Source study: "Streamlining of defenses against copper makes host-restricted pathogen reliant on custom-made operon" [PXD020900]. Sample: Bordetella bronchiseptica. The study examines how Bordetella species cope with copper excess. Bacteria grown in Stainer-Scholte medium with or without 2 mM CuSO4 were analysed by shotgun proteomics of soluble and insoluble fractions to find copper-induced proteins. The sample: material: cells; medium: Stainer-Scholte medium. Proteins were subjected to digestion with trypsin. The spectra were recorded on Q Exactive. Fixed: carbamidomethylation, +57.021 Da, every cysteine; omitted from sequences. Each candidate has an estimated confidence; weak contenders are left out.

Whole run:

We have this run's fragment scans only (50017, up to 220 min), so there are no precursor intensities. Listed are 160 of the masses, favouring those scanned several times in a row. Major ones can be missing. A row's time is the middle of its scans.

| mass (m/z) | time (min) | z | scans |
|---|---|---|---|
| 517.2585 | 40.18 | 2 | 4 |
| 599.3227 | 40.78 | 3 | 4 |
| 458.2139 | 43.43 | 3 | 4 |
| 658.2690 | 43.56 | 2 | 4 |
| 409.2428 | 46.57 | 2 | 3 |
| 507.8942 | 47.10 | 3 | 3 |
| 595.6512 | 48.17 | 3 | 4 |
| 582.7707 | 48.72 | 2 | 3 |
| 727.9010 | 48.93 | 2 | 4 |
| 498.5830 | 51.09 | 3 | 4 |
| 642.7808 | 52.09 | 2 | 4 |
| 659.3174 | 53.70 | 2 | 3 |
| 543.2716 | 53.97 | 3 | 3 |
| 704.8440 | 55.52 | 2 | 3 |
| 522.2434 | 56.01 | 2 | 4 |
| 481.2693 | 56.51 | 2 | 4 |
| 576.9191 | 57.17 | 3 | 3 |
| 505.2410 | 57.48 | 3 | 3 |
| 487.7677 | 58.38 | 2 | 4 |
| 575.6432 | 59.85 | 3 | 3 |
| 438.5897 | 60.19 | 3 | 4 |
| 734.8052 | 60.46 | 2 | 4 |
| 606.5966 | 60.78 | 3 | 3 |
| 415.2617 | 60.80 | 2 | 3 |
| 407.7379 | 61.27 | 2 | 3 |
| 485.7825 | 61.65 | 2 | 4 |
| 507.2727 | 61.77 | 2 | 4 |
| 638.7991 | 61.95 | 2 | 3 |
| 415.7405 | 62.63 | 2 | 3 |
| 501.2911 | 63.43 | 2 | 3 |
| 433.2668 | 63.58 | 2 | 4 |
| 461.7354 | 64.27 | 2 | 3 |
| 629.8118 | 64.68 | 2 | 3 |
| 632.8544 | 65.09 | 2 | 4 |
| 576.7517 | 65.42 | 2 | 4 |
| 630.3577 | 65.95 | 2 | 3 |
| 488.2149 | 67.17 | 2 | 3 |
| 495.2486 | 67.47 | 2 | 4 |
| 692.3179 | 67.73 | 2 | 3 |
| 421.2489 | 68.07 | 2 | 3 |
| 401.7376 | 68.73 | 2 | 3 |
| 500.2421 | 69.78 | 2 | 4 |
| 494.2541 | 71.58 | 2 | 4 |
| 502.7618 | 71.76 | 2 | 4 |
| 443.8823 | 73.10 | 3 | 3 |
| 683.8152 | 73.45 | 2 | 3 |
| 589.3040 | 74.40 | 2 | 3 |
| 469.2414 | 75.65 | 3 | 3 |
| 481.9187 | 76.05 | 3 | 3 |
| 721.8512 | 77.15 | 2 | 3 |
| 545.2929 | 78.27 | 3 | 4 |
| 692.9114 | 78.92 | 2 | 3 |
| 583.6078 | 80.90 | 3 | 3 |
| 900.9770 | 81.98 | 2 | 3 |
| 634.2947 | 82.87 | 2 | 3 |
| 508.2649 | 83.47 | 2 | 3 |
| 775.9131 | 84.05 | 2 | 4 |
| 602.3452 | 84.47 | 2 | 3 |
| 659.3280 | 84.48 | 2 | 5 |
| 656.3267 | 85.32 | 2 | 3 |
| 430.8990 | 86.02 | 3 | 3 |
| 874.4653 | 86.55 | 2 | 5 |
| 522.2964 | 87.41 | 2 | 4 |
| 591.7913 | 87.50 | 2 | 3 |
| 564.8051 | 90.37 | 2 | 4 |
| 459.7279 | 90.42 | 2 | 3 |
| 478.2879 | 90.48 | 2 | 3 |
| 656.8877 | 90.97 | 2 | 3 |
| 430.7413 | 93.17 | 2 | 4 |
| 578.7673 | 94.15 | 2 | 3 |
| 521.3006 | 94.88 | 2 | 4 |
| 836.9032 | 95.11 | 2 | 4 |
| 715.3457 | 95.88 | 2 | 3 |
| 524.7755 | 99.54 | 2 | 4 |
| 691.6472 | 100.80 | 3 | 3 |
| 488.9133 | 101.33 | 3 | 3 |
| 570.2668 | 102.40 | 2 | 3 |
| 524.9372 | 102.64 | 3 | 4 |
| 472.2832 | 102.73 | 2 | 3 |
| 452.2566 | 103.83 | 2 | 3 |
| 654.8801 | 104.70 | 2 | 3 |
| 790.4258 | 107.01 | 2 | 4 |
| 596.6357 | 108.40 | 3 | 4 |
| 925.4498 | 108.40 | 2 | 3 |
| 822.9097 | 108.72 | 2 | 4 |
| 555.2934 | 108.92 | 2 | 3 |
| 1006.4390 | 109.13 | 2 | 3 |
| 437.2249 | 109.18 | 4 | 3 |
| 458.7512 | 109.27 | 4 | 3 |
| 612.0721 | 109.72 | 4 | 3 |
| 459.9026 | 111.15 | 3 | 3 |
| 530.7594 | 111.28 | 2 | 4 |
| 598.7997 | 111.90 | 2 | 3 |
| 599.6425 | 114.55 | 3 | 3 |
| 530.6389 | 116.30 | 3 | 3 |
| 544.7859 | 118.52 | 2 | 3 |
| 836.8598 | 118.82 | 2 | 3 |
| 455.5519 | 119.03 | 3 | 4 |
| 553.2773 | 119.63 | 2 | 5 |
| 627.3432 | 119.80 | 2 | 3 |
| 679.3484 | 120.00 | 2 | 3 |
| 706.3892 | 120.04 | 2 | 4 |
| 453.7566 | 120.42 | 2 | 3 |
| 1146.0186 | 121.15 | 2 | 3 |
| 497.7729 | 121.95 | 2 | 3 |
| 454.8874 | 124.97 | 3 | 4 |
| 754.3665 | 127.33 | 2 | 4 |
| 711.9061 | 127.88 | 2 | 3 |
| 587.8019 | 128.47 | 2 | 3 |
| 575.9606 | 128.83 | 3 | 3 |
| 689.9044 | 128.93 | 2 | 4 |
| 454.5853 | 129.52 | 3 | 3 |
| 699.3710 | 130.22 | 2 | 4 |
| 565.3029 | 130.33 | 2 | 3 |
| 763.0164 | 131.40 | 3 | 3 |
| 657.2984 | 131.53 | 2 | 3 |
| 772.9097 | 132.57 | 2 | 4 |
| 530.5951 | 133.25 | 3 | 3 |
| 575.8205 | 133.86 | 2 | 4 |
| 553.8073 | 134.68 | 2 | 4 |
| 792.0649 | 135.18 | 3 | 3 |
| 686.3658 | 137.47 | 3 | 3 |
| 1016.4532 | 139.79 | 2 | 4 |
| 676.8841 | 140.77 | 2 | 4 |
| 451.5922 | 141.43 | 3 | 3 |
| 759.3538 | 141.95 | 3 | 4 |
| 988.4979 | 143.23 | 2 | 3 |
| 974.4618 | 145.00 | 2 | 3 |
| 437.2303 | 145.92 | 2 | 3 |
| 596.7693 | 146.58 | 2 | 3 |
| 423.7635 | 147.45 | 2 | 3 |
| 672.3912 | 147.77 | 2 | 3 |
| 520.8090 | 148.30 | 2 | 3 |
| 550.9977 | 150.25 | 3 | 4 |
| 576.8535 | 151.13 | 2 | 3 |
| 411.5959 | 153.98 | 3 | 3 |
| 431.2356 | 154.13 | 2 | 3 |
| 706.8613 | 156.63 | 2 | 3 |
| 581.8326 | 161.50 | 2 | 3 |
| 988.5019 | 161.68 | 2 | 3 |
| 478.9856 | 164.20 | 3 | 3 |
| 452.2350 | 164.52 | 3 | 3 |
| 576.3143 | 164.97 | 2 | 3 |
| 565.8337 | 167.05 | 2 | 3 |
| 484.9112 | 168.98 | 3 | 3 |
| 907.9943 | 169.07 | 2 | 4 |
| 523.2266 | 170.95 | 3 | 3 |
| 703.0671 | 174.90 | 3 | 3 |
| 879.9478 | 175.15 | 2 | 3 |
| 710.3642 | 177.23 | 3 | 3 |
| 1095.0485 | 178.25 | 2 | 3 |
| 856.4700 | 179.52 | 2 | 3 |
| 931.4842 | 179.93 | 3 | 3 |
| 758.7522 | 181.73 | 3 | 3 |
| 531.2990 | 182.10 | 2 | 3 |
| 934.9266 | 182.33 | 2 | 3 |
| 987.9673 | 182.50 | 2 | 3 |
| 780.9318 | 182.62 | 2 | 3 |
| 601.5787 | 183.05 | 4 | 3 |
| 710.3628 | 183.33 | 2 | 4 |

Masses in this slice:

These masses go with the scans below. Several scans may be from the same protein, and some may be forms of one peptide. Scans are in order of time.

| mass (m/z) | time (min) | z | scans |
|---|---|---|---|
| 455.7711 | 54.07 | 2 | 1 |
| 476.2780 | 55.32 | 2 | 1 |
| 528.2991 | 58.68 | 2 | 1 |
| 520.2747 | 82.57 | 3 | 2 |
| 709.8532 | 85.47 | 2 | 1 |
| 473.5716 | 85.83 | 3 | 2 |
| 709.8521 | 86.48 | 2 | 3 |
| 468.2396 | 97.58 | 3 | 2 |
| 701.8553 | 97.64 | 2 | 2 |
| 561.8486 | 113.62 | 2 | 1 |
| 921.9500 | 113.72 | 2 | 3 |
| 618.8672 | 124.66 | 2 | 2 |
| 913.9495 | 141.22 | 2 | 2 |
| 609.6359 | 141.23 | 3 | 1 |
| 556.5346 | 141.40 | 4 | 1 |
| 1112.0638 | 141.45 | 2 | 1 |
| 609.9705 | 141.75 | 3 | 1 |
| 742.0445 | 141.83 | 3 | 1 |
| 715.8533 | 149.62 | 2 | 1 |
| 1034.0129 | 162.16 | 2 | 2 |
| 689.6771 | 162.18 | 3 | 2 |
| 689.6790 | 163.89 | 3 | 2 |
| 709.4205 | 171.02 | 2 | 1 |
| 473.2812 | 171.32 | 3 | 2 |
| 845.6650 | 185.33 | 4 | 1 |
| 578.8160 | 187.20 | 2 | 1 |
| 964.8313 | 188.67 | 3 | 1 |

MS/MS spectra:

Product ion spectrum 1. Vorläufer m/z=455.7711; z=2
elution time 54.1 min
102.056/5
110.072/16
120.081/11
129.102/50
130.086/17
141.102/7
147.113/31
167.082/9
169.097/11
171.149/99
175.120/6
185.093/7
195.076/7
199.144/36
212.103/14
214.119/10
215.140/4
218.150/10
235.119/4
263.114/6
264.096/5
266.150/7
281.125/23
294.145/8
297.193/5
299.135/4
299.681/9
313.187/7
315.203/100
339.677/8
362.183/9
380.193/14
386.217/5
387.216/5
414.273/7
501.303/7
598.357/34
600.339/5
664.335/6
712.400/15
Peptide call: VVNPSVPAK, probability 0.99
Protein: Tripartite tricarboxylate transporter family receptor (L490_0923, A0ABR4RGP8)
Peaks accounted for: 147.113 (y1) | 218.150 (y2) | 315.203 (y3) | 414.273 (y4) | 501.303 (y5) | 598.357 (y6) | 299.681 (y6++) | 712.400 (y7) | 199.144 (b2) | 313.187 (b3) | 129.102 (y1-H2O) | 130.086 (y1-NH3) | 297.193 (y3-H2O) | 171.149 (a2) | 141.102 (internal-PA-CO) | 167.082 (internal-PS-H2O) | 169.097 (internal-PA) | 185.093 (internal-PS) | 212.103 (internal-NP) | 214.119 (internal-VN) | 281.125 (internal-NPS-H2O) | 299.135 (internal-NPS)

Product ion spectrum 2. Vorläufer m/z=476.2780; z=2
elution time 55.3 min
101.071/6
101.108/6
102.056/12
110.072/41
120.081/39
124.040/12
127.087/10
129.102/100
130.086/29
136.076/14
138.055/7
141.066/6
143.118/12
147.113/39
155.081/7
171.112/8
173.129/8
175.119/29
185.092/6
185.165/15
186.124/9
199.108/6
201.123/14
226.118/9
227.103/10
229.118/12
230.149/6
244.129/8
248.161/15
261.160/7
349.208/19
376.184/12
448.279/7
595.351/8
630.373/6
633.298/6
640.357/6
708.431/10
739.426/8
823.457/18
Peptide call: KDLFVTTK, probability 0.99
Protein: 2,5-diketo-D-gluconic acid reductase A (dkgA, A0ABR4RBJ8)
Peaks accounted for: 147.113 (y1) | 248.161 (y2) | 349.208 (y3) | 448.279 (y4) | 595.351 (y5) | 708.431 (y6) | 823.457 (y7) | 244.129 (b2) | 129.102 (y1-H2O) | 130.086 (y1-NH3) | 230.149 (y2-H2O) | 226.118 (b2-H2O) | 227.103 (b2-NH3) | 101.108 (a1) | 120.081 (immonium F)

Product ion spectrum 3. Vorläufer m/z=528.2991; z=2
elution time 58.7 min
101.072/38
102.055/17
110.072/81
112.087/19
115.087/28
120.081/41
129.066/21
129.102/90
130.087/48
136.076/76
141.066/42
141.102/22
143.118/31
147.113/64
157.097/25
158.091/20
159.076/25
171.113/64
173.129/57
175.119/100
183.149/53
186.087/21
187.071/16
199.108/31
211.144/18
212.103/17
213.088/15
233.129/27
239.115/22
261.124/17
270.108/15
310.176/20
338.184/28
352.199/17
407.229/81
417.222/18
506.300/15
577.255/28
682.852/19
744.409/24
Peptide call: TPITHVPYK, probability 0.99
Protein: Tripartite tricarboxylate transporter family receptor (L490_0923, A0ABR4RGP8)
Peaks accounted for: 147.113 (y1) | 310.176 (y2) | 407.229 (y3) | 506.300 (y4) | 744.409 (y6) | 199.108 (b2) | 129.102 (y1-H2O) | 130.087 (y1-NH3) | 171.113 (a2) | 338.184 (internal-THV) | 352.199 (internal-ITH) | 110.072 (immonium H) | 136.076 (immonium Y)

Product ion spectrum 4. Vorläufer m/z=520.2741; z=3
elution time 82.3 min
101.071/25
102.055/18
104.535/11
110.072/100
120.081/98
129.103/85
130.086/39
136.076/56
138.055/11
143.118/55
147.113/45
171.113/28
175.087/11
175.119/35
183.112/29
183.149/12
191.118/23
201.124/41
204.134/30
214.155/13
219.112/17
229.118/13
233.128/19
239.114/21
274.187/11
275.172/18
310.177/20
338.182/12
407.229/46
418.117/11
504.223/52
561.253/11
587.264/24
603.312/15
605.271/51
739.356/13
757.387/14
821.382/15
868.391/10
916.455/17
Against scan 3, this peptide measures about 503.22 Da heavier. The peaks in common include that scan's y1, y2 and y3.
Peptide call: RMTDTPITHVPYK, probability 0.99
Protein: Tripartite tricarboxylate transporter family receptor (L490_0923, A0ABR4RGP8)
Peaks accounted for: 147.113 (y1) | 310.177 (y2) | 407.229 (y3) | 504.223 (b4) | 605.271 (b5) | 916.455 (b8) | 129.103 (y1-H2O) | 130.086 (y1-NH3) | 587.264 (b5-H2O) | 338.182 (internal-THV) | 110.072 (immonium H) | 136.076 (immonium Y)

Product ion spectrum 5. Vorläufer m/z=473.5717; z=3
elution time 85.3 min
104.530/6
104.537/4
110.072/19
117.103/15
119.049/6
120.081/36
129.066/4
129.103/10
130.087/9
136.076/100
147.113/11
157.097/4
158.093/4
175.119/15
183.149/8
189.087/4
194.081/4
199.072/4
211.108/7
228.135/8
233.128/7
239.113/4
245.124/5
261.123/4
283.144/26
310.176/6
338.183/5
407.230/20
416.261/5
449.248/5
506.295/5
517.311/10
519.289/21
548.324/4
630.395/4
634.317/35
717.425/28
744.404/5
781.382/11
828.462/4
Relative to scan 4, this peptide measures about 140.11 Da lighter. Recurring here: scan 4's y1, y2 and y3.
Peptide call: M[+15.9949]TDTPITHVPYK, probability 0.90
Protein: Tripartite tricarboxylate transporter family receptor (L490_0923, A0ABR4RGP8)
Peaks accounted for: 147.113 (y1) | 310.176 (y2) | 407.230 (y3) | 506.295 (y4) | 744.404 (y6) | 129.103 (y1-H2O) | 130.087 (y1-NH3) | 519.289 (y9-H2O++) | 338.183 (internal-THV) | 449.248 (internal-PITH) | 110.072 (immonium H) | 136.076 (immonium Y)
Probably co-isolated: VQSLTGALR [z=2] - 175.119 (y1) | 228.135 (b2) | 416.261 (y4) | 517.311 (y5) | 630.395 (y6) | 717.425 (y7)

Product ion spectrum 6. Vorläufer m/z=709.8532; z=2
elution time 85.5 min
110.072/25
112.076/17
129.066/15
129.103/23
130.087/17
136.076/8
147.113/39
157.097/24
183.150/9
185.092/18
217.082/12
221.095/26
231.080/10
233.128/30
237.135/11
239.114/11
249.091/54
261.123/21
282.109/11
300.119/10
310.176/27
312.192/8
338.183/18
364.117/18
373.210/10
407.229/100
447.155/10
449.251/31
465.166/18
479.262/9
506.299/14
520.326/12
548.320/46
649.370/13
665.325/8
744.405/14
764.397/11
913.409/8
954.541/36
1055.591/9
The same neutral mass as scan 5, at another charge and at about the same time. The peaks in common include scan 5's y1, y2, y3, y4 and y6.
Peptide call: M[+15.9949]TDTPITHVPYK, probability 0.99
Protein: Tripartite tricarboxylate transporter family receptor (L490_0923, A0ABR4RGP8)
Peaks accounted for: 147.113 (y1) | 310.176 (y2) | 407.229 (y3) | 506.299 (y4) | 744.405 (y6) | 954.541 (y8) | 1055.591 (y9) | 249.091 (b2) | 364.117 (b3) | 465.166 (b4) | 913.409 (b8) | 129.103 (y1-H2O) | 130.087 (y1-NH3) | 185.092 (b2-CH4SO) | 231.080 (b2-H2O) | 300.119 (b3-CH4SO) | 447.155 (b4-H2O) | 221.095 (a2) | 217.082 (internal-TD) | 233.128 (internal-PY-CO) | 237.135 (internal-HV) | 239.114 (internal-TH) | 261.123 (internal-PY) | 312.192 (internal-TPI) | 338.183 (internal-THV) | 449.251 (internal-PITH) | 548.320 (internal-PITHV) | 110.072 (immonium H) | 136.076 (immonium Y)

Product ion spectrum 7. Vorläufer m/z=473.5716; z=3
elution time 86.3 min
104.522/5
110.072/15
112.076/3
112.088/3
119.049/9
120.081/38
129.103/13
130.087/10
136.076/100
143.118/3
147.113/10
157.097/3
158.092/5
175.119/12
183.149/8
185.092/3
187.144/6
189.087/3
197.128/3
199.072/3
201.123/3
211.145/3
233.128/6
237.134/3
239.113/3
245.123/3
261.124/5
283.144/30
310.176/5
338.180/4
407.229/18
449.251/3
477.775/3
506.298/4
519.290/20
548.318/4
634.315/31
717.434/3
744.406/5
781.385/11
The same precursor as scan 5. Recurring here: that scan's y1, y2, y3, y4 and y6.
Peptide call: M[+15.9949]TDTPITHVPYK, probability 0.99
Protein: Tripartite tricarboxylate transporter family receptor (L490_0923, A0ABR4RGP8)
Peaks accounted for: 147.113 (y1) | 310.176 (y2) | 407.229 (y3) | 506.298 (y4) | 744.406 (y6) | 477.775 (y8++) | 129.103 (y1-H2O) | 130.087 (y1-NH3) | 519.290 (y9-H2O++) | 185.092 (b2-CH4SO) | 183.149 (internal-PI-CO) | 197.128 (internal-VP) | 211.145 (internal-PI) | 233.128 (internal-PY-CO) | 237.134 (internal-HV) | 239.113 (internal-TH) | 261.124 (internal-PY) | 338.180 (internal-THV) | 449.251 (internal-PITH) | 548.318 (internal-PITHV) | 110.072 (immonium H) | 136.076 (immonium Y)

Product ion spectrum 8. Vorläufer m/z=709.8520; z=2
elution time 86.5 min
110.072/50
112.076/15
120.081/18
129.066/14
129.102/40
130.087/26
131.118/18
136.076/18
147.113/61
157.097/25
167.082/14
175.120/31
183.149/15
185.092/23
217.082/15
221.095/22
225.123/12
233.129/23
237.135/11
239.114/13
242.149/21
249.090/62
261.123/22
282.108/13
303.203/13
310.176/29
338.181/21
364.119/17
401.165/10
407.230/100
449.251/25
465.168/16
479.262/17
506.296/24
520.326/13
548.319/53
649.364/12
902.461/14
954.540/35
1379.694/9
The same precursor as scan 6. Recurring here: that scan's b2, b3, b4, y1, y2, y3, y4 and y8.
Peptide call: M[+15.9949]TDTPITHVPYK, probability 0.99
Protein: Tripartite tricarboxylate transporter family receptor (L490_0923, A0ABR4RGP8)
Peaks accounted for: 147.113 (y1) | 310.176 (y2) | 407.230 (y3) | 506.296 (y4) | 954.540 (y8) | 249.090 (b2) | 364.119 (b3) | 465.168 (b4) | 129.102 (y1-H2O) | 130.087 (y1-NH3) | 185.092 (b2-CH4SO) | 401.165 (b4-CH4SO) | 221.095 (a2) | 217.082 (internal-TD) | 233.129 (internal-PY-CO) | 237.135 (internal-HV) | 239.114 (internal-TH) | 261.123 (internal-PY) | 338.181 (internal-THV) | 449.251 (internal-PITH) | 548.319 (internal-PITHV) | 110.072 (immonium H) | 136.076 (immonium Y)

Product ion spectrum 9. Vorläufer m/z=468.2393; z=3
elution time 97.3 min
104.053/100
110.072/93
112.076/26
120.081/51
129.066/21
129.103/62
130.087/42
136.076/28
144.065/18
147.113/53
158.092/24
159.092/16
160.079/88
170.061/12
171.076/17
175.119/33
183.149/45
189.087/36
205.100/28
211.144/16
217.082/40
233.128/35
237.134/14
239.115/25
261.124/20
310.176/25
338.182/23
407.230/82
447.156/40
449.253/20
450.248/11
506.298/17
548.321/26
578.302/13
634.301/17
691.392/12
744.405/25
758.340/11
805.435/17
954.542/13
Against scan 8, the neutral mass is about 15.99 Da lighter. The peaks in common include scan 8's y1, y2, y3, y4 and y8.
Peptide call: MTDTPITHVPYK, probability 0.99
Protein: Tripartite tricarboxylate transporter family receptor (L490_0923, A0ABR4RGP8)
Peaks accounted for: 147.113 (y1) | 310.176 (y2) | 407.230 (y3) | 506.298 (y4) | 744.405 (y6) | 954.542 (y8) | 129.103 (y1-H2O) | 130.087 (y1-NH3) | 205.100 (a2) | 338.182 (internal-THV) | 449.253 (internal-PITH) | 548.321 (internal-PITHV) | 104.053 (immonium M) | 110.072 (immonium H) | 136.076 (immonium Y)

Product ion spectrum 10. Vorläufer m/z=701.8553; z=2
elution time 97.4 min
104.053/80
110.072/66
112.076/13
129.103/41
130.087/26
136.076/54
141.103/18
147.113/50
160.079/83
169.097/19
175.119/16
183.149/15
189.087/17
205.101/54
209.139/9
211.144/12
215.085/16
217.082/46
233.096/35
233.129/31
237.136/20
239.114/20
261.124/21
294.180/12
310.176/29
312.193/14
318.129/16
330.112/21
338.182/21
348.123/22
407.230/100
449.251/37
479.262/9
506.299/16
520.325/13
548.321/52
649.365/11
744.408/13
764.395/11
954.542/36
Same neutral mass as scan 9, at another charge and at about the same time. The peaks in common include that scan's y1, y2, y3, y4, y6 and y8.
Peptide call: MTDTPITHVPYK, probability 0.99
Protein: Tripartite tricarboxylate transporter family receptor (L490_0923, A0ABR4RGP8)
Peaks accounted for: 147.113 (y1) | 310.176 (y2) | 407.230 (y3) | 506.299 (y4) | 744.408 (y6) | 954.542 (y8) | 233.096 (b2) | 348.123 (b3) | 129.103 (y1-H2O) | 130.087 (y1-NH3) | 215.085 (b2-H2O) | 330.112 (b3-H2O) | 205.101 (a2) | 183.149 (internal-PI-CO) | 189.087 (internal-TD-CO) | 209.139 (internal-HV-CO) | 211.144 (internal-PI) | 217.082 (internal-TD) | 233.129 (internal-PY-CO) | 237.136 (internal-HV) | 239.114 (internal-TH) | 261.124 (internal-PY) | 294.180 (internal-TPI-H2O) | 312.193 (internal-TPI) | 318.129 (internal-TDT) | 338.182 (internal-THV) | 449.251 (internal-PITH) | 548.321 (internal-PITHV) | 104.053 (immonium M) | 110.072 (immonium H) | 136.076 (immonium Y)

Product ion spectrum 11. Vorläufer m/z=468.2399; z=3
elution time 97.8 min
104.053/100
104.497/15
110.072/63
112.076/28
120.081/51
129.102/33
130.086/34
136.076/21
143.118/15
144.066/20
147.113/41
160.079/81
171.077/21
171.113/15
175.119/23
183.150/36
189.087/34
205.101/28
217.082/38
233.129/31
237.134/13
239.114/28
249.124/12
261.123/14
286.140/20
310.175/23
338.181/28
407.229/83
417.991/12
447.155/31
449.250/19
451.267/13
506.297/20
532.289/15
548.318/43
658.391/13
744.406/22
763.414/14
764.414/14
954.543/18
The same precursor as scan 9. The peaks in common include that scan's y1, y2, y3, y4, y6 and y8.
Peptide call: MTDTPITHVPYK, probability 0.99
Protein: Tripartite tricarboxylate transporter family receptor (L490_0923, A0ABR4RGP8)
Peaks accounted for: 147.113 (y1) | 310.175 (y2) | 407.229 (y3) | 506.297 (y4) | 744.406 (y6) | 954.543 (y8) | 129.102 (y1-H2O) | 130.086 (y1-NH3) | 205.101 (a2) | 338.181 (internal-THV) | 449.250 (internal-PITH) | 451.267 (internal-ITHV) | 548.318 (internal-PITHV) | 104.053 (immonium M) | 110.072 (immonium H) | 136.076 (immonium Y)

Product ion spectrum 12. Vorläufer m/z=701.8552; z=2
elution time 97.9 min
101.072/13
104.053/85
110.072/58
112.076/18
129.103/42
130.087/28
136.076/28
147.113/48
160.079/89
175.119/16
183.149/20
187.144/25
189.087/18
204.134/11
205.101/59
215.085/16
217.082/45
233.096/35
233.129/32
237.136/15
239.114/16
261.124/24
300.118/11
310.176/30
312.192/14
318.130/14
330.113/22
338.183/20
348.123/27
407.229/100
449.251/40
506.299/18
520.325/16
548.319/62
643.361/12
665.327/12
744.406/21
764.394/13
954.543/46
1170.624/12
Same precursor as scan 10. The peaks in common include scan 10's b2, b3, y1, y2, y3, y4, y6 and y8.
Peptide call: MTDTPITHVPYK, probability 0.99
Protein: Tripartite tricarboxylate transporter family receptor (L490_0923, A0ABR4RGP8)
Peaks accounted for: 147.113 (y1) | 310.176 (y2) | 407.229 (y3) | 506.299 (y4) | 643.361 (y5) | 744.406 (y6) | 954.543 (y8) | 1170.624 (y10) | 233.096 (b2) | 348.123 (b3) | 129.103 (y1-H2O) | 130.087 (y1-NH3) | 215.085 (b2-H2O) | 330.113 (b3-H2O) | 205.101 (a2) | 189.087 (internal-TD-CO) | 217.082 (internal-TD) | 233.129 (internal-PY-CO) | 237.136 (internal-HV) | 239.114 (internal-TH) | 261.124 (internal-PY) | 300.118 (internal-TDT-H2O) | 312.192 (internal-TPI) | 318.130 (internal-TDT) | 338.183 (internal-THV) | 449.251 (internal-PITH) | 548.319 (internal-PITHV) | 104.053 (immonium M) | 110.072 (immonium H) | 136.076 (immonium Y)

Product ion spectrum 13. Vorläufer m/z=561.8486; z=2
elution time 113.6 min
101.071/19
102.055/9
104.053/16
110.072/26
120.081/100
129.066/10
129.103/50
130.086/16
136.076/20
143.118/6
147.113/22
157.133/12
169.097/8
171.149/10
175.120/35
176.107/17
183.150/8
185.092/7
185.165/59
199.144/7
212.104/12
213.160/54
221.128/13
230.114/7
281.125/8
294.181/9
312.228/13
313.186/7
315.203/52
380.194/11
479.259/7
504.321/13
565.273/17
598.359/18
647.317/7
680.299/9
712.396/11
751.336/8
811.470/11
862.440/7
Compared with scan 1, the neutral mass is about 212.16 Da heavier. Recurring here: scan 1's y1, y3, y6 and y7.
Peptide call: VLVVNPSVPAK, probability 0.99
Protein: Tripartite tricarboxylate transporter family receptor (L490_0923, A0ABR4RGP8)
Peaks accounted for: 147.113 (y1) | 315.203 (y3) | 598.359 (y6) | 712.396 (y7) | 811.470 (y8) | 213.160 (b2) | 312.228 (b3) | 129.103 (y1-H2O) | 130.086 (y1-NH3) | 185.165 (a2) | 313.186 (internal-VVN)

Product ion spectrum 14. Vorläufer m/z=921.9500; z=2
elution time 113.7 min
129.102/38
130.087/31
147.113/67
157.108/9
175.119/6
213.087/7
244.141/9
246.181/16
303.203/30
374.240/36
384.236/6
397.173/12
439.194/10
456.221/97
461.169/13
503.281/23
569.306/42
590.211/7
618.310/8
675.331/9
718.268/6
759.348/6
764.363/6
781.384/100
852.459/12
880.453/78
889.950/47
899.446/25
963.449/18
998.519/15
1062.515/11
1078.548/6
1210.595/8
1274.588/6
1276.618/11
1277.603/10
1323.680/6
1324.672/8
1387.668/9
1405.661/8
Peptide call: RSPDLPDVPTM[+15.9949]DEAGVK, probability 0.99
Protein: Tripartite tricarboxylate transporter family receptor (L490_0923, A0ABR4RGP8)
Peaks accounted for: 147.113 (y1) | 246.181 (y2) | 303.203 (y3) | 374.240 (y4) | 503.281 (y5) | 618.310 (y6) | 963.449 (y9) | 1062.515 (y10) | 1274.588 (y12) | 1387.668 (y13) | 244.141 (b2) | 456.221 (b4) | 569.306 (b5) | 781.384 (b7) | 880.453 (b8) | 1078.548 (b10) | 129.102 (y1-H2O) | 130.087 (y1-NH3) | 899.446 (y9-CH4SO) | 998.519 (y10-CH4SO) | 1210.595 (y12-CH4SO) | 1323.680 (y13-CH4SO) | 439.194 (b4-NH3) | 764.363 (b7-NH3) | 1276.618 (b12-CH4SO) | 1405.661 (b13-CH4SO) | 852.459 (a8) | 889.950 (parent-CH4SO++) | 213.087 (internal-PD) | 461.169 (internal-PTM[+15.9949]D) | 590.211 (internal-PTM[+15.9949]DE) | 1324.672 (y13-CH4SO M+1)

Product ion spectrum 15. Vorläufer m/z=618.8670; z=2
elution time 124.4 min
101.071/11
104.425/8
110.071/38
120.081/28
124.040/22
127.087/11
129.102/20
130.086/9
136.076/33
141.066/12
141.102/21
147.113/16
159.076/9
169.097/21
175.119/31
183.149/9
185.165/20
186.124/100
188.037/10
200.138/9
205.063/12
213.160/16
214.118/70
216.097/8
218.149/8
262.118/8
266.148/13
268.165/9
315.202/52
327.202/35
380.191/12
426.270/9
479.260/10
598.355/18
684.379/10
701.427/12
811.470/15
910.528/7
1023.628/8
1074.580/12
Against scan 13, this peptide measures about 114.04 Da heavier. The peaks in common include scan 13's y1, y3, y6 and y8. Moved by the same mass: scan 13's b2 to 327.202 (b3 here), b3 to 426.270 (b4 here).
Peptide call: NVLVVNPSVPAK, probability 0.99
Protein: Tripartite tricarboxylate transporter family receptor (L490_0923, A0ABR4RGP8)
Peaks accounted for: 147.113 (y1) | 218.149 (y2) | 315.202 (y3) | 598.355 (y6) | 811.470 (y8) | 910.528 (y9) | 1023.628 (y10) | 214.118 (b2) | 327.202 (b3) | 426.270 (b4) | 129.102 (y1-H2O) | 130.086 (y1-NH3) | 200.138 (y2-H2O) | 186.124 (a2) | 141.102 (internal-PA-CO) | 169.097 (internal-PA) | 185.165 (internal-VL-CO) | 213.160 (internal-VL) | 268.165 (internal-VPA)

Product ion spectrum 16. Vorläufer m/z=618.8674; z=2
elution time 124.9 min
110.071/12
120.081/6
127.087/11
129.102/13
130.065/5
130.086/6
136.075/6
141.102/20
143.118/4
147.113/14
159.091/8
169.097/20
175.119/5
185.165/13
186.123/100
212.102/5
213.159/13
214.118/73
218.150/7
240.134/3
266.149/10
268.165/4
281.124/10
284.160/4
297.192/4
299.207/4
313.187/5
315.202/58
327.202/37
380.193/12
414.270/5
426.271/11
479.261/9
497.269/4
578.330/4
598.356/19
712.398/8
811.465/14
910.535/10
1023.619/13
Same precursor as scan 15. Shared peaks include that scan's b4, y1, y2, y3, y6, y8, y9 and y10.
Peptide call: NVLVVNPSVPAK, probability 0.99
Protein: Tripartite tricarboxylate transporter family receptor (L490_0923, A0ABR4RGP8)
Peaks accounted for: 147.113 (y1) | 218.150 (y2) | 315.202 (y3) | 414.270 (y4) | 598.356 (y6) | 712.398 (y7) | 811.465 (y8) | 910.535 (y9) | 1023.619 (y10) | 214.118 (b2) | 327.202 (b3) | 426.271 (b4) | 129.102 (y1-H2O) | 130.086 (y1-NH3) | 297.192 (y3-H2O) | 186.123 (a2) | 299.207 (a3) | 141.102 (internal-PA-CO) | 169.097 (internal-PA) | 185.165 (internal-VL-CO) | 212.102 (internal-NP) | 213.159 (internal-VL) | 266.149 (internal-PSV-H2O) | 268.165 (internal-VPA) | 284.160 (internal-PSV) | 313.187 (internal-VVN)

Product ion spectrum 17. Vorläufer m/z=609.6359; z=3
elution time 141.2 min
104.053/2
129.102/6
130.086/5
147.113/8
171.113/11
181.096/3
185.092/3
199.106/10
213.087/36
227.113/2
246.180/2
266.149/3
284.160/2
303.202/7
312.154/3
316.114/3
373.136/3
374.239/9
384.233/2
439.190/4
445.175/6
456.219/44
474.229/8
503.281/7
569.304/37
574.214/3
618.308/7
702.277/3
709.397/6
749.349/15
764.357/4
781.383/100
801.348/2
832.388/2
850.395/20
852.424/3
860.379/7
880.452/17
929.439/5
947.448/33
Compared with scan 14, the neutral mass is about 16.00 Da lighter. Recurring here: scan 14's b7, b8, y1, y2, y3, y4, y5 and y6. Shifted by that mass: scan 14's y9 to 947.448.
Peptide call: RSPDLPDVPTMDEAGVK, probability 0.99
Protein: Tripartite tricarboxylate transporter family receptor (L490_0923, A0ABR4RGP8)
Peaks accounted for: 147.113 (y1) | 246.180 (y2) | 303.202 (y3) | 374.239 (y4) | 503.281 (y5) | 618.308 (y6) | 749.349 (y7) | 850.395 (y8) | 947.448 (y9) | 474.229 (y9++) | 456.219 (b4) | 569.304 (b5) | 781.383 (b7) | 880.452 (b8) | 129.102 (y1-H2O) | 130.086 (y1-NH3) | 832.388 (y8-H2O) | 929.439 (y9-H2O) | 227.113 (b2-NH3) | 439.190 (b4-NH3) | 764.357 (b7-NH3) | 171.113 (internal-PT-CO) | 181.096 (internal-PT-H2O) | 185.092 (internal-SP) | 199.106 (internal-PT) | 213.087 (internal-PD) | 312.154 (internal-PDV) | 316.114 (internal-DEA) | 373.136 (internal-DEAG) | 445.175 (internal-PTMD) | 574.214 (internal-PTMDE) | 104.053 (immonium M)

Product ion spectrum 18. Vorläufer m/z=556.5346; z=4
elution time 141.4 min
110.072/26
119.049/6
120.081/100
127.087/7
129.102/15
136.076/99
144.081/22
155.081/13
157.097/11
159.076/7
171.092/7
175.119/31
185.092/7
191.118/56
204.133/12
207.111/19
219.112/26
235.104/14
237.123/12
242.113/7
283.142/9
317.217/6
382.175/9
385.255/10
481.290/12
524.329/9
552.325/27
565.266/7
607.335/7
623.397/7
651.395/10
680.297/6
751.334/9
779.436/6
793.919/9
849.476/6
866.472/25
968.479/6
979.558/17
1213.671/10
Peptide call: AFYASPGAGTSPHLSSELFKR, probability 0.90
Protein: Tripartite tricarboxylate transporter family receptor (L490_0923, A0ABR4RGP8)
Peaks accounted for: 175.119 (y1) | 779.436 (y6) | 866.472 (y7) | 979.558 (y8) | 1213.671 (y10) | 607.335 (y10++) | 793.919 (y15++) | 219.112 (b2) | 382.175 (b3) | 191.118 (a2) | 127.087 (internal-PG-CO) | 155.081 (internal-PG) | 157.097 (internal-SP-CO) | 159.076 (internal-AS) | 185.092 (internal-SP) | 242.113 (internal-SPG) | 283.142 (internal-PGAG) | 110.072 (immonium H) | 120.081 (immonium F) | 136.076 (immonium Y)
Probably co-isolated: RGGPLAVTDCNVLLGK [z=3] - 204.133 (y2) | 317.217 (y3) | 481.290 (b5) | 552.325 (b6) | 651.395 (b7)

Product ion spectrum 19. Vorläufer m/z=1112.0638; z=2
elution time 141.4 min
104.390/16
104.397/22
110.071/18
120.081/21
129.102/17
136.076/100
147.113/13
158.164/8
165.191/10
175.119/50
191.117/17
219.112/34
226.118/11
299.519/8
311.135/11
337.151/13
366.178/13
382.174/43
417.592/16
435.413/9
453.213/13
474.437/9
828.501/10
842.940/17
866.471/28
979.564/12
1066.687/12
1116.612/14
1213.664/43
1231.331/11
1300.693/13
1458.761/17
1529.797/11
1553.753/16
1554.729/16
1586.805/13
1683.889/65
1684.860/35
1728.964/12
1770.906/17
The same neutral mass as scan 18, at another charge and at about the same time. The peaks in common include that scan's b2, b3, y1, y7, y8 and y10.
Peptide call: AFYASPGAGTSPHLSSELFKR, probability 0.99
Protein: Tripartite tricarboxylate transporter family receptor (L490_0923, A0ABR4RGP8)
Peaks accounted for: 175.119 (y1) | 866.471 (y7) | 979.564 (y8) | 1116.612 (y9) | 1213.664 (y10) | 1300.693 (y11) | 1458.761 (y13) | 1529.797 (y14) | 1586.805 (y15) | 1683.889 (y16) | 1770.906 (y17) | 219.112 (b2) | 382.174 (b3) | 453.213 (b4) | 191.117 (a2) | 226.118 (internal-PGA) | 311.135 (internal-FY) | 110.071 (immonium H) | 120.081 (immonium F) | 136.076 (immonium Y)

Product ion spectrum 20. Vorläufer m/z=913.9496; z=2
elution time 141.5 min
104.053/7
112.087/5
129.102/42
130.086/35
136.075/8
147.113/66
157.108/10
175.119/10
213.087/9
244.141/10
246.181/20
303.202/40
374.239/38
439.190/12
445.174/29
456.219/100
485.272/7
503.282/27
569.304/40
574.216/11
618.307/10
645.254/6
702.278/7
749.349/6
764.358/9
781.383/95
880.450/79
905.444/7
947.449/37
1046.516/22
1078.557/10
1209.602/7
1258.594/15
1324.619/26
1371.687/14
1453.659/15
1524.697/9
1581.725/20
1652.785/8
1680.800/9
The same neutral mass as scan 17, at another charge and at about the same time. Shared peaks include that scan's y1, y2, y3, y4, y5, y6, y7 and y9.
Peptide call: RSPDLPDVPTMDEAGVK, probability 0.99
Protein: Tripartite tricarboxylate transporter family receptor (L490_0923, A0ABR4RGP8)
Peaks accounted for: 147.113 (y1) | 246.181 (y2) | 303.202 (y3) | 374.239 (y4) | 503.282 (y5) | 618.307 (y6) | 749.349 (y7) | 947.449 (y9) | 1046.516 (y10) | 1258.594 (y12) | 1371.687 (y13) | 244.141 (b2) | 456.219 (b4) | 569.304 (b5) | 781.383 (b7) | 880.450 (b8) | 1078.557 (b10) | 1209.602 (b11) | 1324.619 (b12) | 1453.659 (b13) | 1524.697 (b14) | 1581.725 (b15) | 1680.800 (b16) | 129.102 (y1-H2O) | 130.086 (y1-NH3) | 485.272 (y5-H2O) | 1652.785 (y16-H2O) | 439.190 (b4-NH3) | 764.358 (b7-NH3) | 905.444 (parent-NH3++) | 213.087 (internal-PD) | 445.174 (internal-PTMD) | 574.216 (internal-PTMDE) | 645.254 (internal-PTMDEA) | 104.053 (immonium M) | 112.087 (immonium R-NH3)

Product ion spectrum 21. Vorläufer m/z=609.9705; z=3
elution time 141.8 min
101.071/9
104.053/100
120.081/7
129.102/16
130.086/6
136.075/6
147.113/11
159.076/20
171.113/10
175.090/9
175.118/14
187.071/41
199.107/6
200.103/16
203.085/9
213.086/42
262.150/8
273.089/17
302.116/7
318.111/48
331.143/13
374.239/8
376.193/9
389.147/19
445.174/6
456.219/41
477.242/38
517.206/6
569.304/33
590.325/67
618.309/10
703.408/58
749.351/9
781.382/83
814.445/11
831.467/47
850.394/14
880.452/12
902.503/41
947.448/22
Peptide call: RSPDLPDVPTMDEAGVK isolated at M+1, probability 0.99
Protein: Tripartite tricarboxylate transporter family receptor (L490_0923, A0ABR4RGP8)
Peaks accounted for: 147.113 (y1) | 374.239 (y4) | 618.309 (y6) | 749.351 (y7) | 850.394 (y8) | 947.448 (y9) | 456.219 (b4) | 569.304 (b5) | 781.382 (b7) | 880.452 (b8) | 129.102 (y1-H2O) | 130.086 (y1-NH3) | 445.174 (internal-PTMD) | 104.053 (immonium M)

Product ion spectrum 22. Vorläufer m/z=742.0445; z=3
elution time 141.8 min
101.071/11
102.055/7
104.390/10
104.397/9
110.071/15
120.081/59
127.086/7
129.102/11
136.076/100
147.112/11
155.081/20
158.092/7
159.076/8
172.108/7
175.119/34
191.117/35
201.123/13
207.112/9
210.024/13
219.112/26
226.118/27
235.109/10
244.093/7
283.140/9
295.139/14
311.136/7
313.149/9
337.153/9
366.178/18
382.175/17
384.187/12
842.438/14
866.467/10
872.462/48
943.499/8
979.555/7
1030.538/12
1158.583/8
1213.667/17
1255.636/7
Peptide call: AFYASPGAGTSPHLSSELFKR isolated at M+1, probability 0.90
Protein: Tripartite tricarboxylate transporter family receptor (L490_0923, A0ABR4RGP8)
Peaks accounted for: 175.119 (y1) | 866.467 (y7) | 979.555 (y8) | 1213.667 (y10) | 842.438 (y16++) | 219.112 (b2) | 382.175 (b3) | 158.092 (y1-NH3) | 191.117 (a2) | 127.086 (internal-PG-CO) | 155.081 (internal-PG) | 159.076 (internal-AS) | 201.123 (internal-LS) | 207.112 (internal-YA-CO) | 226.118 (internal-PGA) | 235.109 (internal-YA) | 283.140 (internal-PGAG) | 311.136 (internal-FY) | 313.149 (internal-ASPG) | 384.187 (internal-PGAGT) | 102.055 (immonium E) | 110.071 (immonium H) | 120.081 (immonium F) | 136.076 (immonium Y)

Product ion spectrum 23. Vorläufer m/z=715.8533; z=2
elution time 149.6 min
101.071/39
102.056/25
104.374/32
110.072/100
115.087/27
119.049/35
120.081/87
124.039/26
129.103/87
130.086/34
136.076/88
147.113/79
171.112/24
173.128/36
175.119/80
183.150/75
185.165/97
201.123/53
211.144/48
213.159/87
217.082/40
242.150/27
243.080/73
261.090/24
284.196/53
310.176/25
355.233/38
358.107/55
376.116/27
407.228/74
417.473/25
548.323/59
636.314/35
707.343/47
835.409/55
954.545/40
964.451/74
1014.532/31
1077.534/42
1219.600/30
Against scan 11, this peptide measures about 27.99 Da heavier. Shared peaks include scan 11's y1, y2, y3 and y8.
Peptide call: [+27.9949]-MTDTPITHVPYK, probability 0.90
Protein: Tripartite tricarboxylate transporter family receptor (L490_0923, A0ABR4RGP8)
Peaks accounted for: 147.113 (y1) | 310.176 (y2) | 407.228 (y3) | 954.545 (y8) | 261.090 (b2) | 376.116 (b3) | 129.103 (y1-H2O) | 130.086 (y1-NH3) | 243.080 (b2-H2O) | 358.107 (b3-H2O) | 707.343 (parent-NH3++) | 110.072 (immonium H) | 136.076 (immonium Y)

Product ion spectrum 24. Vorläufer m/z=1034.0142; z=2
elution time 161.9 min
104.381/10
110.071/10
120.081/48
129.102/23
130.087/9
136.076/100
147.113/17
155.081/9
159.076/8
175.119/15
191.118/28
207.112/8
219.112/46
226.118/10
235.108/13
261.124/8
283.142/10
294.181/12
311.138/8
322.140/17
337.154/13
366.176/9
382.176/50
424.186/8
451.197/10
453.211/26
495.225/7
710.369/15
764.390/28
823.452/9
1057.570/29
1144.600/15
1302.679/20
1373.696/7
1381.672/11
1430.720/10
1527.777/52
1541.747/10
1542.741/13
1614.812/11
Compared with scan 18, this peptide measures about 156.10 Da lighter. Recurring here: that scan's b2 and b3. Moved by the same mass: that scan's y7 to 710.369 (y6 here), y8 to 823.452 (y7 here), y10 to 1057.570 (y9 here).
Peptide call: AFYASPGAGTSPHLSSELFK, probability 0.99
Protein: Tripartite tricarboxylate transporter family receptor (L490_0923, A0ABR4RGP8)
Peaks accounted for: 147.113 (y1) | 294.181 (y2) | 710.369 (y6) | 823.452 (y7) | 1057.570 (y9) | 1144.600 (y10) | 1302.679 (y12) | 1373.696 (y13) | 1430.720 (y14) | 1527.777 (y15) | 764.390 (y15++) | 1614.812 (y16) | 219.112 (b2) | 382.176 (b3) | 453.211 (b4) | 129.102 (y1-H2O) | 130.087 (y1-NH3) | 191.118 (a2) | 155.081 (internal-PG) | 159.076 (internal-AS) | 207.112 (internal-YA-CO) | 226.118 (internal-PGA) | 235.108 (internal-YA) | 283.142 (internal-PGAG) | 311.138 (internal-FY) | 322.140 (internal-YAS) | 110.071 (immonium H) | 120.081 (immonium F) | 136.076 (immonium Y)

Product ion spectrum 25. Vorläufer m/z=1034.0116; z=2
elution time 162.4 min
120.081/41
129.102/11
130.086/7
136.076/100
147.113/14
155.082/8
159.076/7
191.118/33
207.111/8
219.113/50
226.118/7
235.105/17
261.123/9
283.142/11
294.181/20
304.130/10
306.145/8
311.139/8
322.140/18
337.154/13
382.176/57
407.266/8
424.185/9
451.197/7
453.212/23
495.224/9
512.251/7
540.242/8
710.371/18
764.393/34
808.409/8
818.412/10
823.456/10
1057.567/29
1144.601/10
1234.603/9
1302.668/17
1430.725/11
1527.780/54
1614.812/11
Same precursor as scan 24. Recurring here: scan 24's y7, y9, y10, y12, y14, y15, y15++ and y16.
Peptide call: AFYASPGAGTSPHLSSELFK, probability 0.99
Protein: Tripartite tricarboxylate transporter family receptor (L490_0923, A0ABR4RGP8)
Peaks accounted for: 147.113 (y1) | 294.181 (y2) | 407.266 (y3) | 710.371 (y6) | 823.456 (y7) | 1057.567 (y9) | 1144.601 (y10) | 1302.668 (y12) | 1430.725 (y14) | 1527.780 (y15) | 764.393 (y15++) | 1614.812 (y16) | 219.113 (b2) | 382.176 (b3) | 453.212 (b4) | 540.242 (b5) | 129.102 (y1-H2O) | 130.086 (y1-NH3) | 191.118 (a2) | 512.251 (a5) | 155.082 (internal-PG) | 159.076 (internal-AS) | 226.118 (internal-PGA) | 283.142 (internal-PGAG) | 304.130 (internal-YAS-H2O) | 311.139 (internal-FY) | 322.140 (internal-YAS) | 120.081 (immonium F) | 136.076 (immonium Y)

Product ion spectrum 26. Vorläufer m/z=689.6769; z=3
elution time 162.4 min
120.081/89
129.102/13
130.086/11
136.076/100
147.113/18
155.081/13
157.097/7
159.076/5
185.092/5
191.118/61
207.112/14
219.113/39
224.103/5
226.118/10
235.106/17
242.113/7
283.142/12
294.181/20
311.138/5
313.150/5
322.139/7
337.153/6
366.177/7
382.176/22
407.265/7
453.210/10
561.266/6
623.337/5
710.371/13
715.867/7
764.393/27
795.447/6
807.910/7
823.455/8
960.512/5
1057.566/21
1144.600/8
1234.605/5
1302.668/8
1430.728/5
Same neutral mass as scan 25, at another charge and at about the same time. Shared peaks include scan 25's y3, y6, y7, y9, y10, y12, y14 and y15++.
Peptide call: AFYASPGAGTSPHLSSELFK, probability 0.99
Protein: Tripartite tricarboxylate transporter family receptor (L490_0923, A0ABR4RGP8)
Peaks accounted for: 147.113 (y1) | 294.181 (y2) | 407.265 (y3) | 623.337 (y5) | 710.371 (y6) | 823.455 (y7) | 960.512 (y8) | 1057.566 (y9) | 1144.600 (y10) | 1302.668 (y12) | 1430.728 (y14) | 715.867 (y14++) | 764.393 (y15++) | 807.910 (y16++) | 219.113 (b2) | 382.176 (b3) | 453.210 (b4) | 129.102 (y1-H2O) | 130.086 (y1-NH3) | 191.118 (a2) | 155.081 (internal-PG) | 157.097 (internal-SP-CO) | 159.076 (internal-AS) | 185.092 (internal-SP) | 207.112 (internal-YA-CO) | 224.103 (internal-SPG-H2O) | 226.118 (internal-PGA) | 235.106 (internal-YA) | 242.113 (internal-SPG) | 283.142 (internal-PGAG) | 311.138 (internal-FY) | 313.150 (internal-ASPG) | 322.139 (internal-YAS) | 120.081 (immonium F) | 136.076 (immonium Y)

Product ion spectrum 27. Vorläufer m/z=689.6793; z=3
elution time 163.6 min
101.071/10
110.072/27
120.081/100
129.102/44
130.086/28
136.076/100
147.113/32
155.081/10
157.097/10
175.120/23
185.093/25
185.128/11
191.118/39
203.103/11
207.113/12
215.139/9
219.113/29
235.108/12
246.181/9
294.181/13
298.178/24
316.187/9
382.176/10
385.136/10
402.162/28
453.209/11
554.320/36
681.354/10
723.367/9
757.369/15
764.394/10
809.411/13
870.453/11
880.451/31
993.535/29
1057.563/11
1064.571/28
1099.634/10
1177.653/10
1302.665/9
Same neutral mass as scan 24, at another charge, but 2 min later. Recurring here: scan 24's b2, b3, b4, y1, y2, y9, y12 and y15++.
Peptide call: AFYASPGAGTSPHLSSELFK, probability 0.90
Protein: Tripartite tricarboxylate transporter family receptor (L490_0923, A0ABR4RGP8)
Peaks accounted for: 147.113 (y1) | 294.181 (y2) | 1057.563 (y9) | 1302.665 (y12) | 764.394 (y15++) | 219.113 (b2) | 382.176 (b3) | 453.209 (b4) | 129.102 (y1-H2O) | 130.086 (y1-NH3) | 191.118 (a2) | 155.081 (internal-PG) | 157.097 (internal-SP-CO) | 185.093 (internal-SP) | 207.113 (internal-YA-CO) | 235.108 (internal-YA) | 110.072 (immonium H) | 120.081 (immonium F) | 136.076 (immonium Y)

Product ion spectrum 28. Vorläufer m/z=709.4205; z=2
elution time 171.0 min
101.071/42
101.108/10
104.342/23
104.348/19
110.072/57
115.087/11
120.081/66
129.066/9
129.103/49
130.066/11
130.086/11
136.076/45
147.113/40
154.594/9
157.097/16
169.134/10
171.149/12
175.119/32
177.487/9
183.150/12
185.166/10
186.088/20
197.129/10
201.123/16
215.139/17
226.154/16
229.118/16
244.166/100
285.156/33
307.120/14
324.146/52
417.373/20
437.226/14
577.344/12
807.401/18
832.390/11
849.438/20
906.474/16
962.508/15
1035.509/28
Peptide call: WHLQNGLIVIPK, probability 0.99
Protein: 2,5-diketo-D-gluconic acid reductase A (dkgA, A0ABR4RBJ8)
Peaks accounted for: 147.113 (y1) | 244.166 (y2) | 324.146 (b2) | 437.226 (b3) | 849.438 (b7) | 129.103 (y1-H2O) | 130.086 (y1-NH3) | 226.154 (y2-H2O) | 285.156 (internal-NGL) | 101.071 (immonium Q) | 101.108 (immonium K) | 110.072 (immonium H)

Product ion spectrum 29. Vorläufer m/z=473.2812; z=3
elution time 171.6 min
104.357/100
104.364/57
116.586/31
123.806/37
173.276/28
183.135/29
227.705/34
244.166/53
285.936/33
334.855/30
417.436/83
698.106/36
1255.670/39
Peptide call: WHLQNGLIVIPK, probability 0.60; alternatively something else, probability 0.40
Protein: 2,5-diketo-D-gluconic acid reductase A (dkgA, A0ABR4RBJ8), if the peptide is right
Peaks accounted for: 244.166 (y2)

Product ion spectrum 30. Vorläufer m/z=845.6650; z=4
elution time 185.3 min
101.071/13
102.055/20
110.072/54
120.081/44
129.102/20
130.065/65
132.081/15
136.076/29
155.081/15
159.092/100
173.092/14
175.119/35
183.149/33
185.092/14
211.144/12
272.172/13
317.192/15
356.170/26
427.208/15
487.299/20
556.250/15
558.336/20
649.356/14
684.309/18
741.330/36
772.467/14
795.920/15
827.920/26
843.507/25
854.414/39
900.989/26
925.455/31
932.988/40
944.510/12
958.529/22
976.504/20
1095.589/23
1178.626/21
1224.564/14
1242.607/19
Peptide call: AFHAEQGIATESWSPLGQGAVM[+15.9949]HDATLAGIAAR, probability 0.99
Protein: 2,5-diketo-D-gluconic acid reductase A (dkgA, A0ABR4RBJ8)
Peaks accounted for: 175.119 (y1) | 317.192 (y3) | 487.299 (y5) | 558.336 (y6) | 772.467 (y8) | 843.507 (y9) | 958.529 (y10) | 1095.589 (y11) | 827.920 (y17++) | 932.988 (y19++) | 976.504 (y20++) | 356.170 (b3) | 427.208 (b4) | 556.250 (b5) | 684.309 (b6) | 741.330 (b7) | 854.414 (b8) | 925.455 (b9) | 1178.626 (y12-CH4SO) | 795.920 (y17-CH4SO++) | 900.989 (y19-CH4SO++) | 944.510 (y20-CH4SO++) | 1224.564 (b12-H2O) | 155.081 (internal-AT-H2O) | 173.092 (internal-AT) | 183.149 (internal-PL-CO) | 185.092 (internal-SP) | 211.144 (internal-PL) | 101.071 (immonium Q) | 102.055 (immonium E) | 110.072 (immonium H) | 120.081 (immonium F) | 159.092 (immonium W)

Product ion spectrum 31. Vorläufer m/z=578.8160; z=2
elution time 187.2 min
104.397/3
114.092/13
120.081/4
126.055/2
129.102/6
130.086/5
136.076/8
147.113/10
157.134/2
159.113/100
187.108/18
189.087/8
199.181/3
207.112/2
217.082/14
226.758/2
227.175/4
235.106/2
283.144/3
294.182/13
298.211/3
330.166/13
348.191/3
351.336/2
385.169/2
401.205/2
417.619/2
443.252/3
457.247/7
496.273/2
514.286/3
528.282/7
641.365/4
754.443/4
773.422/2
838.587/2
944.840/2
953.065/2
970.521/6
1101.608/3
Peptide call: SVSELLAYFK, probability 0.99
Protein: Tripartite tricarboxylate transporter family receptor (L490_0923, A0ABR4RGP8)
Peaks accounted for: 147.113 (y1) | 294.182 (y2) | 457.247 (y3) | 528.282 (y4) | 641.365 (y5) | 754.443 (y6) | 970.521 (y8) | 187.108 (b2) | 129.102 (y1-H2O) | 130.086 (y1-NH3) | 385.169 (b4-H2O) | 159.113 (a2) | 189.087 (internal-SE-CO) | 199.181 (internal-LL-CO) | 207.112 (internal-AY-CO) | 217.082 (internal-SE) | 227.175 (internal-LL) | 235.106 (internal-AY) | 298.211 (internal-LLA) | 330.166 (internal-SEL) | 348.191 (internal-LAY) | 443.252 (internal-SELL) | 120.081 (immonium F) | 136.076 (immonium Y)

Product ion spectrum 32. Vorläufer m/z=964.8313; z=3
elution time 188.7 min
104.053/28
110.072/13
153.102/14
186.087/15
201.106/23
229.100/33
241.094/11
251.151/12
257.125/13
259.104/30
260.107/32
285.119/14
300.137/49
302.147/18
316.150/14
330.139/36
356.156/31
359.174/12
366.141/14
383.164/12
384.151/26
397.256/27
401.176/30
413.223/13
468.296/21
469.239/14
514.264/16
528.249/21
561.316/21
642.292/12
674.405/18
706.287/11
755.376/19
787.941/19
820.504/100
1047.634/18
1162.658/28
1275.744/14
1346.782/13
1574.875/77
Peptide call: GSNAALTDVMAGMVPMAIDNLPAALAHIK, probability 0.90
Protein: Tripartite tricarboxylate transporter family receptor (L490_0923, A0ABR4RGP8)
Peaks accounted for: 397.256 (y3) | 468.296 (y4) | 820.504 (y8) | 1047.634 (y10) | 1162.658 (y11) | 1275.744 (y12) | 1346.782 (y13) | 1574.875 (y15) | 787.941 (y15++) | 259.104 (b3) | 330.139 (b4) | 401.176 (b5) | 514.264 (b6) | 241.094 (b3-H2O) | 383.164 (b5-H2O) | 384.151 (b5-NH3) | 302.147 (a4) | 186.087 (internal-NA) | 201.106 (internal-PM-CO) | 229.100 (internal-PM) | 251.151 (internal-HI) | 257.125 (internal-NAA) | 260.107 (internal-MAG) | 300.137 (internal-PMA) | 316.150 (internal-TDV) | 359.174 (internal-VMAG) | 413.223 (internal-PMAI) | 528.249 (internal-PMAID) | 561.316 (internal-PAALAH) | 642.292 (internal-PMAIDN) | 104.053 (immonium M) | 110.072 (immonium H)

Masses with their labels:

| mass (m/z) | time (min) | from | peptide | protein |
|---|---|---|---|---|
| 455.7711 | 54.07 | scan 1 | VVNPSVPAK | Tripartite tricarboxylate transporter family receptor (A0ABR4RGP8) |
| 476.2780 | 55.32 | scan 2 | KDLFVTTK | dkgA |
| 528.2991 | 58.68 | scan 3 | TPITHVPYK | Tripartite tricarboxylate transporter family receptor (A0ABR4RGP8) |
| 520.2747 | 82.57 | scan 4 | RMTDTPITHVPYK | Tripartite tricarboxylate transporter family receptor (A0ABR4RGP8) |
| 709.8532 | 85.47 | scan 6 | M[+15.9949]TDTPITHVPYK | Tripartite tricarboxylate transporter family receptor (A0ABR4RGP8) |
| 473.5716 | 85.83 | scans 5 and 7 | M[+15.9949]TDTPITHVPYK | Tripartite tricarboxylate transporter family receptor (A0ABR4RGP8) |
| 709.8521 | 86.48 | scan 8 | M[+15.9949]TDTPITHVPYK | Tripartite tricarboxylate transporter family receptor (A0ABR4RGP8) |
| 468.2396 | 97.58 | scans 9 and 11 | MTDTPITHVPYK | Tripartite tricarboxylate transporter family receptor (A0ABR4RGP8) |
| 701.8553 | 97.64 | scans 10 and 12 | MTDTPITHVPYK | Tripartite tricarboxylate transporter family receptor (A0ABR4RGP8) |
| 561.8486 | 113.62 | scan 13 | VLVVNPSVPAK | Tripartite tricarboxylate transporter family receptor (A0ABR4RGP8) |
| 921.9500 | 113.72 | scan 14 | RSPDLPDVPTM[+15.9949]DEAGVK | Tripartite tricarboxylate transporter family receptor (A0ABR4RGP8) |
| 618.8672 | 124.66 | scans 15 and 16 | NVLVVNPSVPAK | Tripartite tricarboxylate transporter family receptor (A0ABR4RGP8) |
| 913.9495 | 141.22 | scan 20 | RSPDLPDVPTMDEAGVK | Tripartite tricarboxylate transporter family receptor (A0ABR4RGP8) |
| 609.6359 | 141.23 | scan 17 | RSPDLPDVPTMDEAGVK | Tripartite tricarboxylate transporter family receptor (A0ABR4RGP8) |
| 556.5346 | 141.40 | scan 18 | AFYASPGAGTSPHLSSELFKR | Tripartite tricarboxylate transporter family receptor (A0ABR4RGP8) |
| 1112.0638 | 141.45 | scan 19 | AFYASPGAGTSPHLSSELFKR | Tripartite tricarboxylate transporter family receptor (A0ABR4RGP8) |
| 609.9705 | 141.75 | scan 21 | RSPDLPDVPTMDEAGVK isolated at M+1 | Tripartite tricarboxylate transporter family receptor (A0ABR4RGP8) |
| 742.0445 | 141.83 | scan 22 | AFYASPGAGTSPHLSSELFKR isolated at M+1 | Tripartite tricarboxylate transporter family receptor (A0ABR4RGP8) |
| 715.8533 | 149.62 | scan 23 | [+27.9949]-MTDTPITHVPYK | Tripartite tricarboxylate transporter family receptor (A0ABR4RGP8) |
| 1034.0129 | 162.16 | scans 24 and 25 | AFYASPGAGTSPHLSSELFK | Tripartite tricarboxylate transporter family receptor (A0ABR4RGP8) |
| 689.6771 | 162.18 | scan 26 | AFYASPGAGTSPHLSSELFK | Tripartite tricarboxylate transporter family receptor (A0ABR4RGP8) |
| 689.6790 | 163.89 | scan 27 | AFYASPGAGTSPHLSSELFK | Tripartite tricarboxylate transporter family receptor (A0ABR4RGP8) |
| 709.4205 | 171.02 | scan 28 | WHLQNGLIVIPK | dkgA |
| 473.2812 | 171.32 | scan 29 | WHLQNGLIVIPK (uncertain) | dkgA, if the peptide is right |
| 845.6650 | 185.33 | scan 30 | AFHAEQGIATESWSPLGQGAVM[+15.9949]HDATLAGIAAR | dkgA |
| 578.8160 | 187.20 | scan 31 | SVSELLAYFK | Tripartite tricarboxylate transporter family receptor (A0ABR4RGP8) |
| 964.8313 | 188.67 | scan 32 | GSNAALTDVMAGMVPMAIDNLPAALAHIK | Tripartite tricarboxylate transporter family receptor (A0ABR4RGP8) |

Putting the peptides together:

- Scans 1, 3, 4, 5, 6, 7, 8, 9, 10, 11, 12, 13, 14, 15, 16, 17, 18, 19, 20, 21, 22, 23, 24, 25, 26, 27, 31 and 32: 11 peptides of Tripartite tricarboxylate transporter family receptor (L490_0923, A0ABR4RGP8). These scans cover residues 132-153, 159-220 and 234-250 of its 329 residues.
- Scans 2, 28 and 30: 3 peptides of 2,5-diketo-D-gluconic acid reductase A (dkgA, A0ABR4RBJ8). These scans cover residues 69-76, 176-208 and 220-231 of its 275 residues. Scan 29 may belong here too.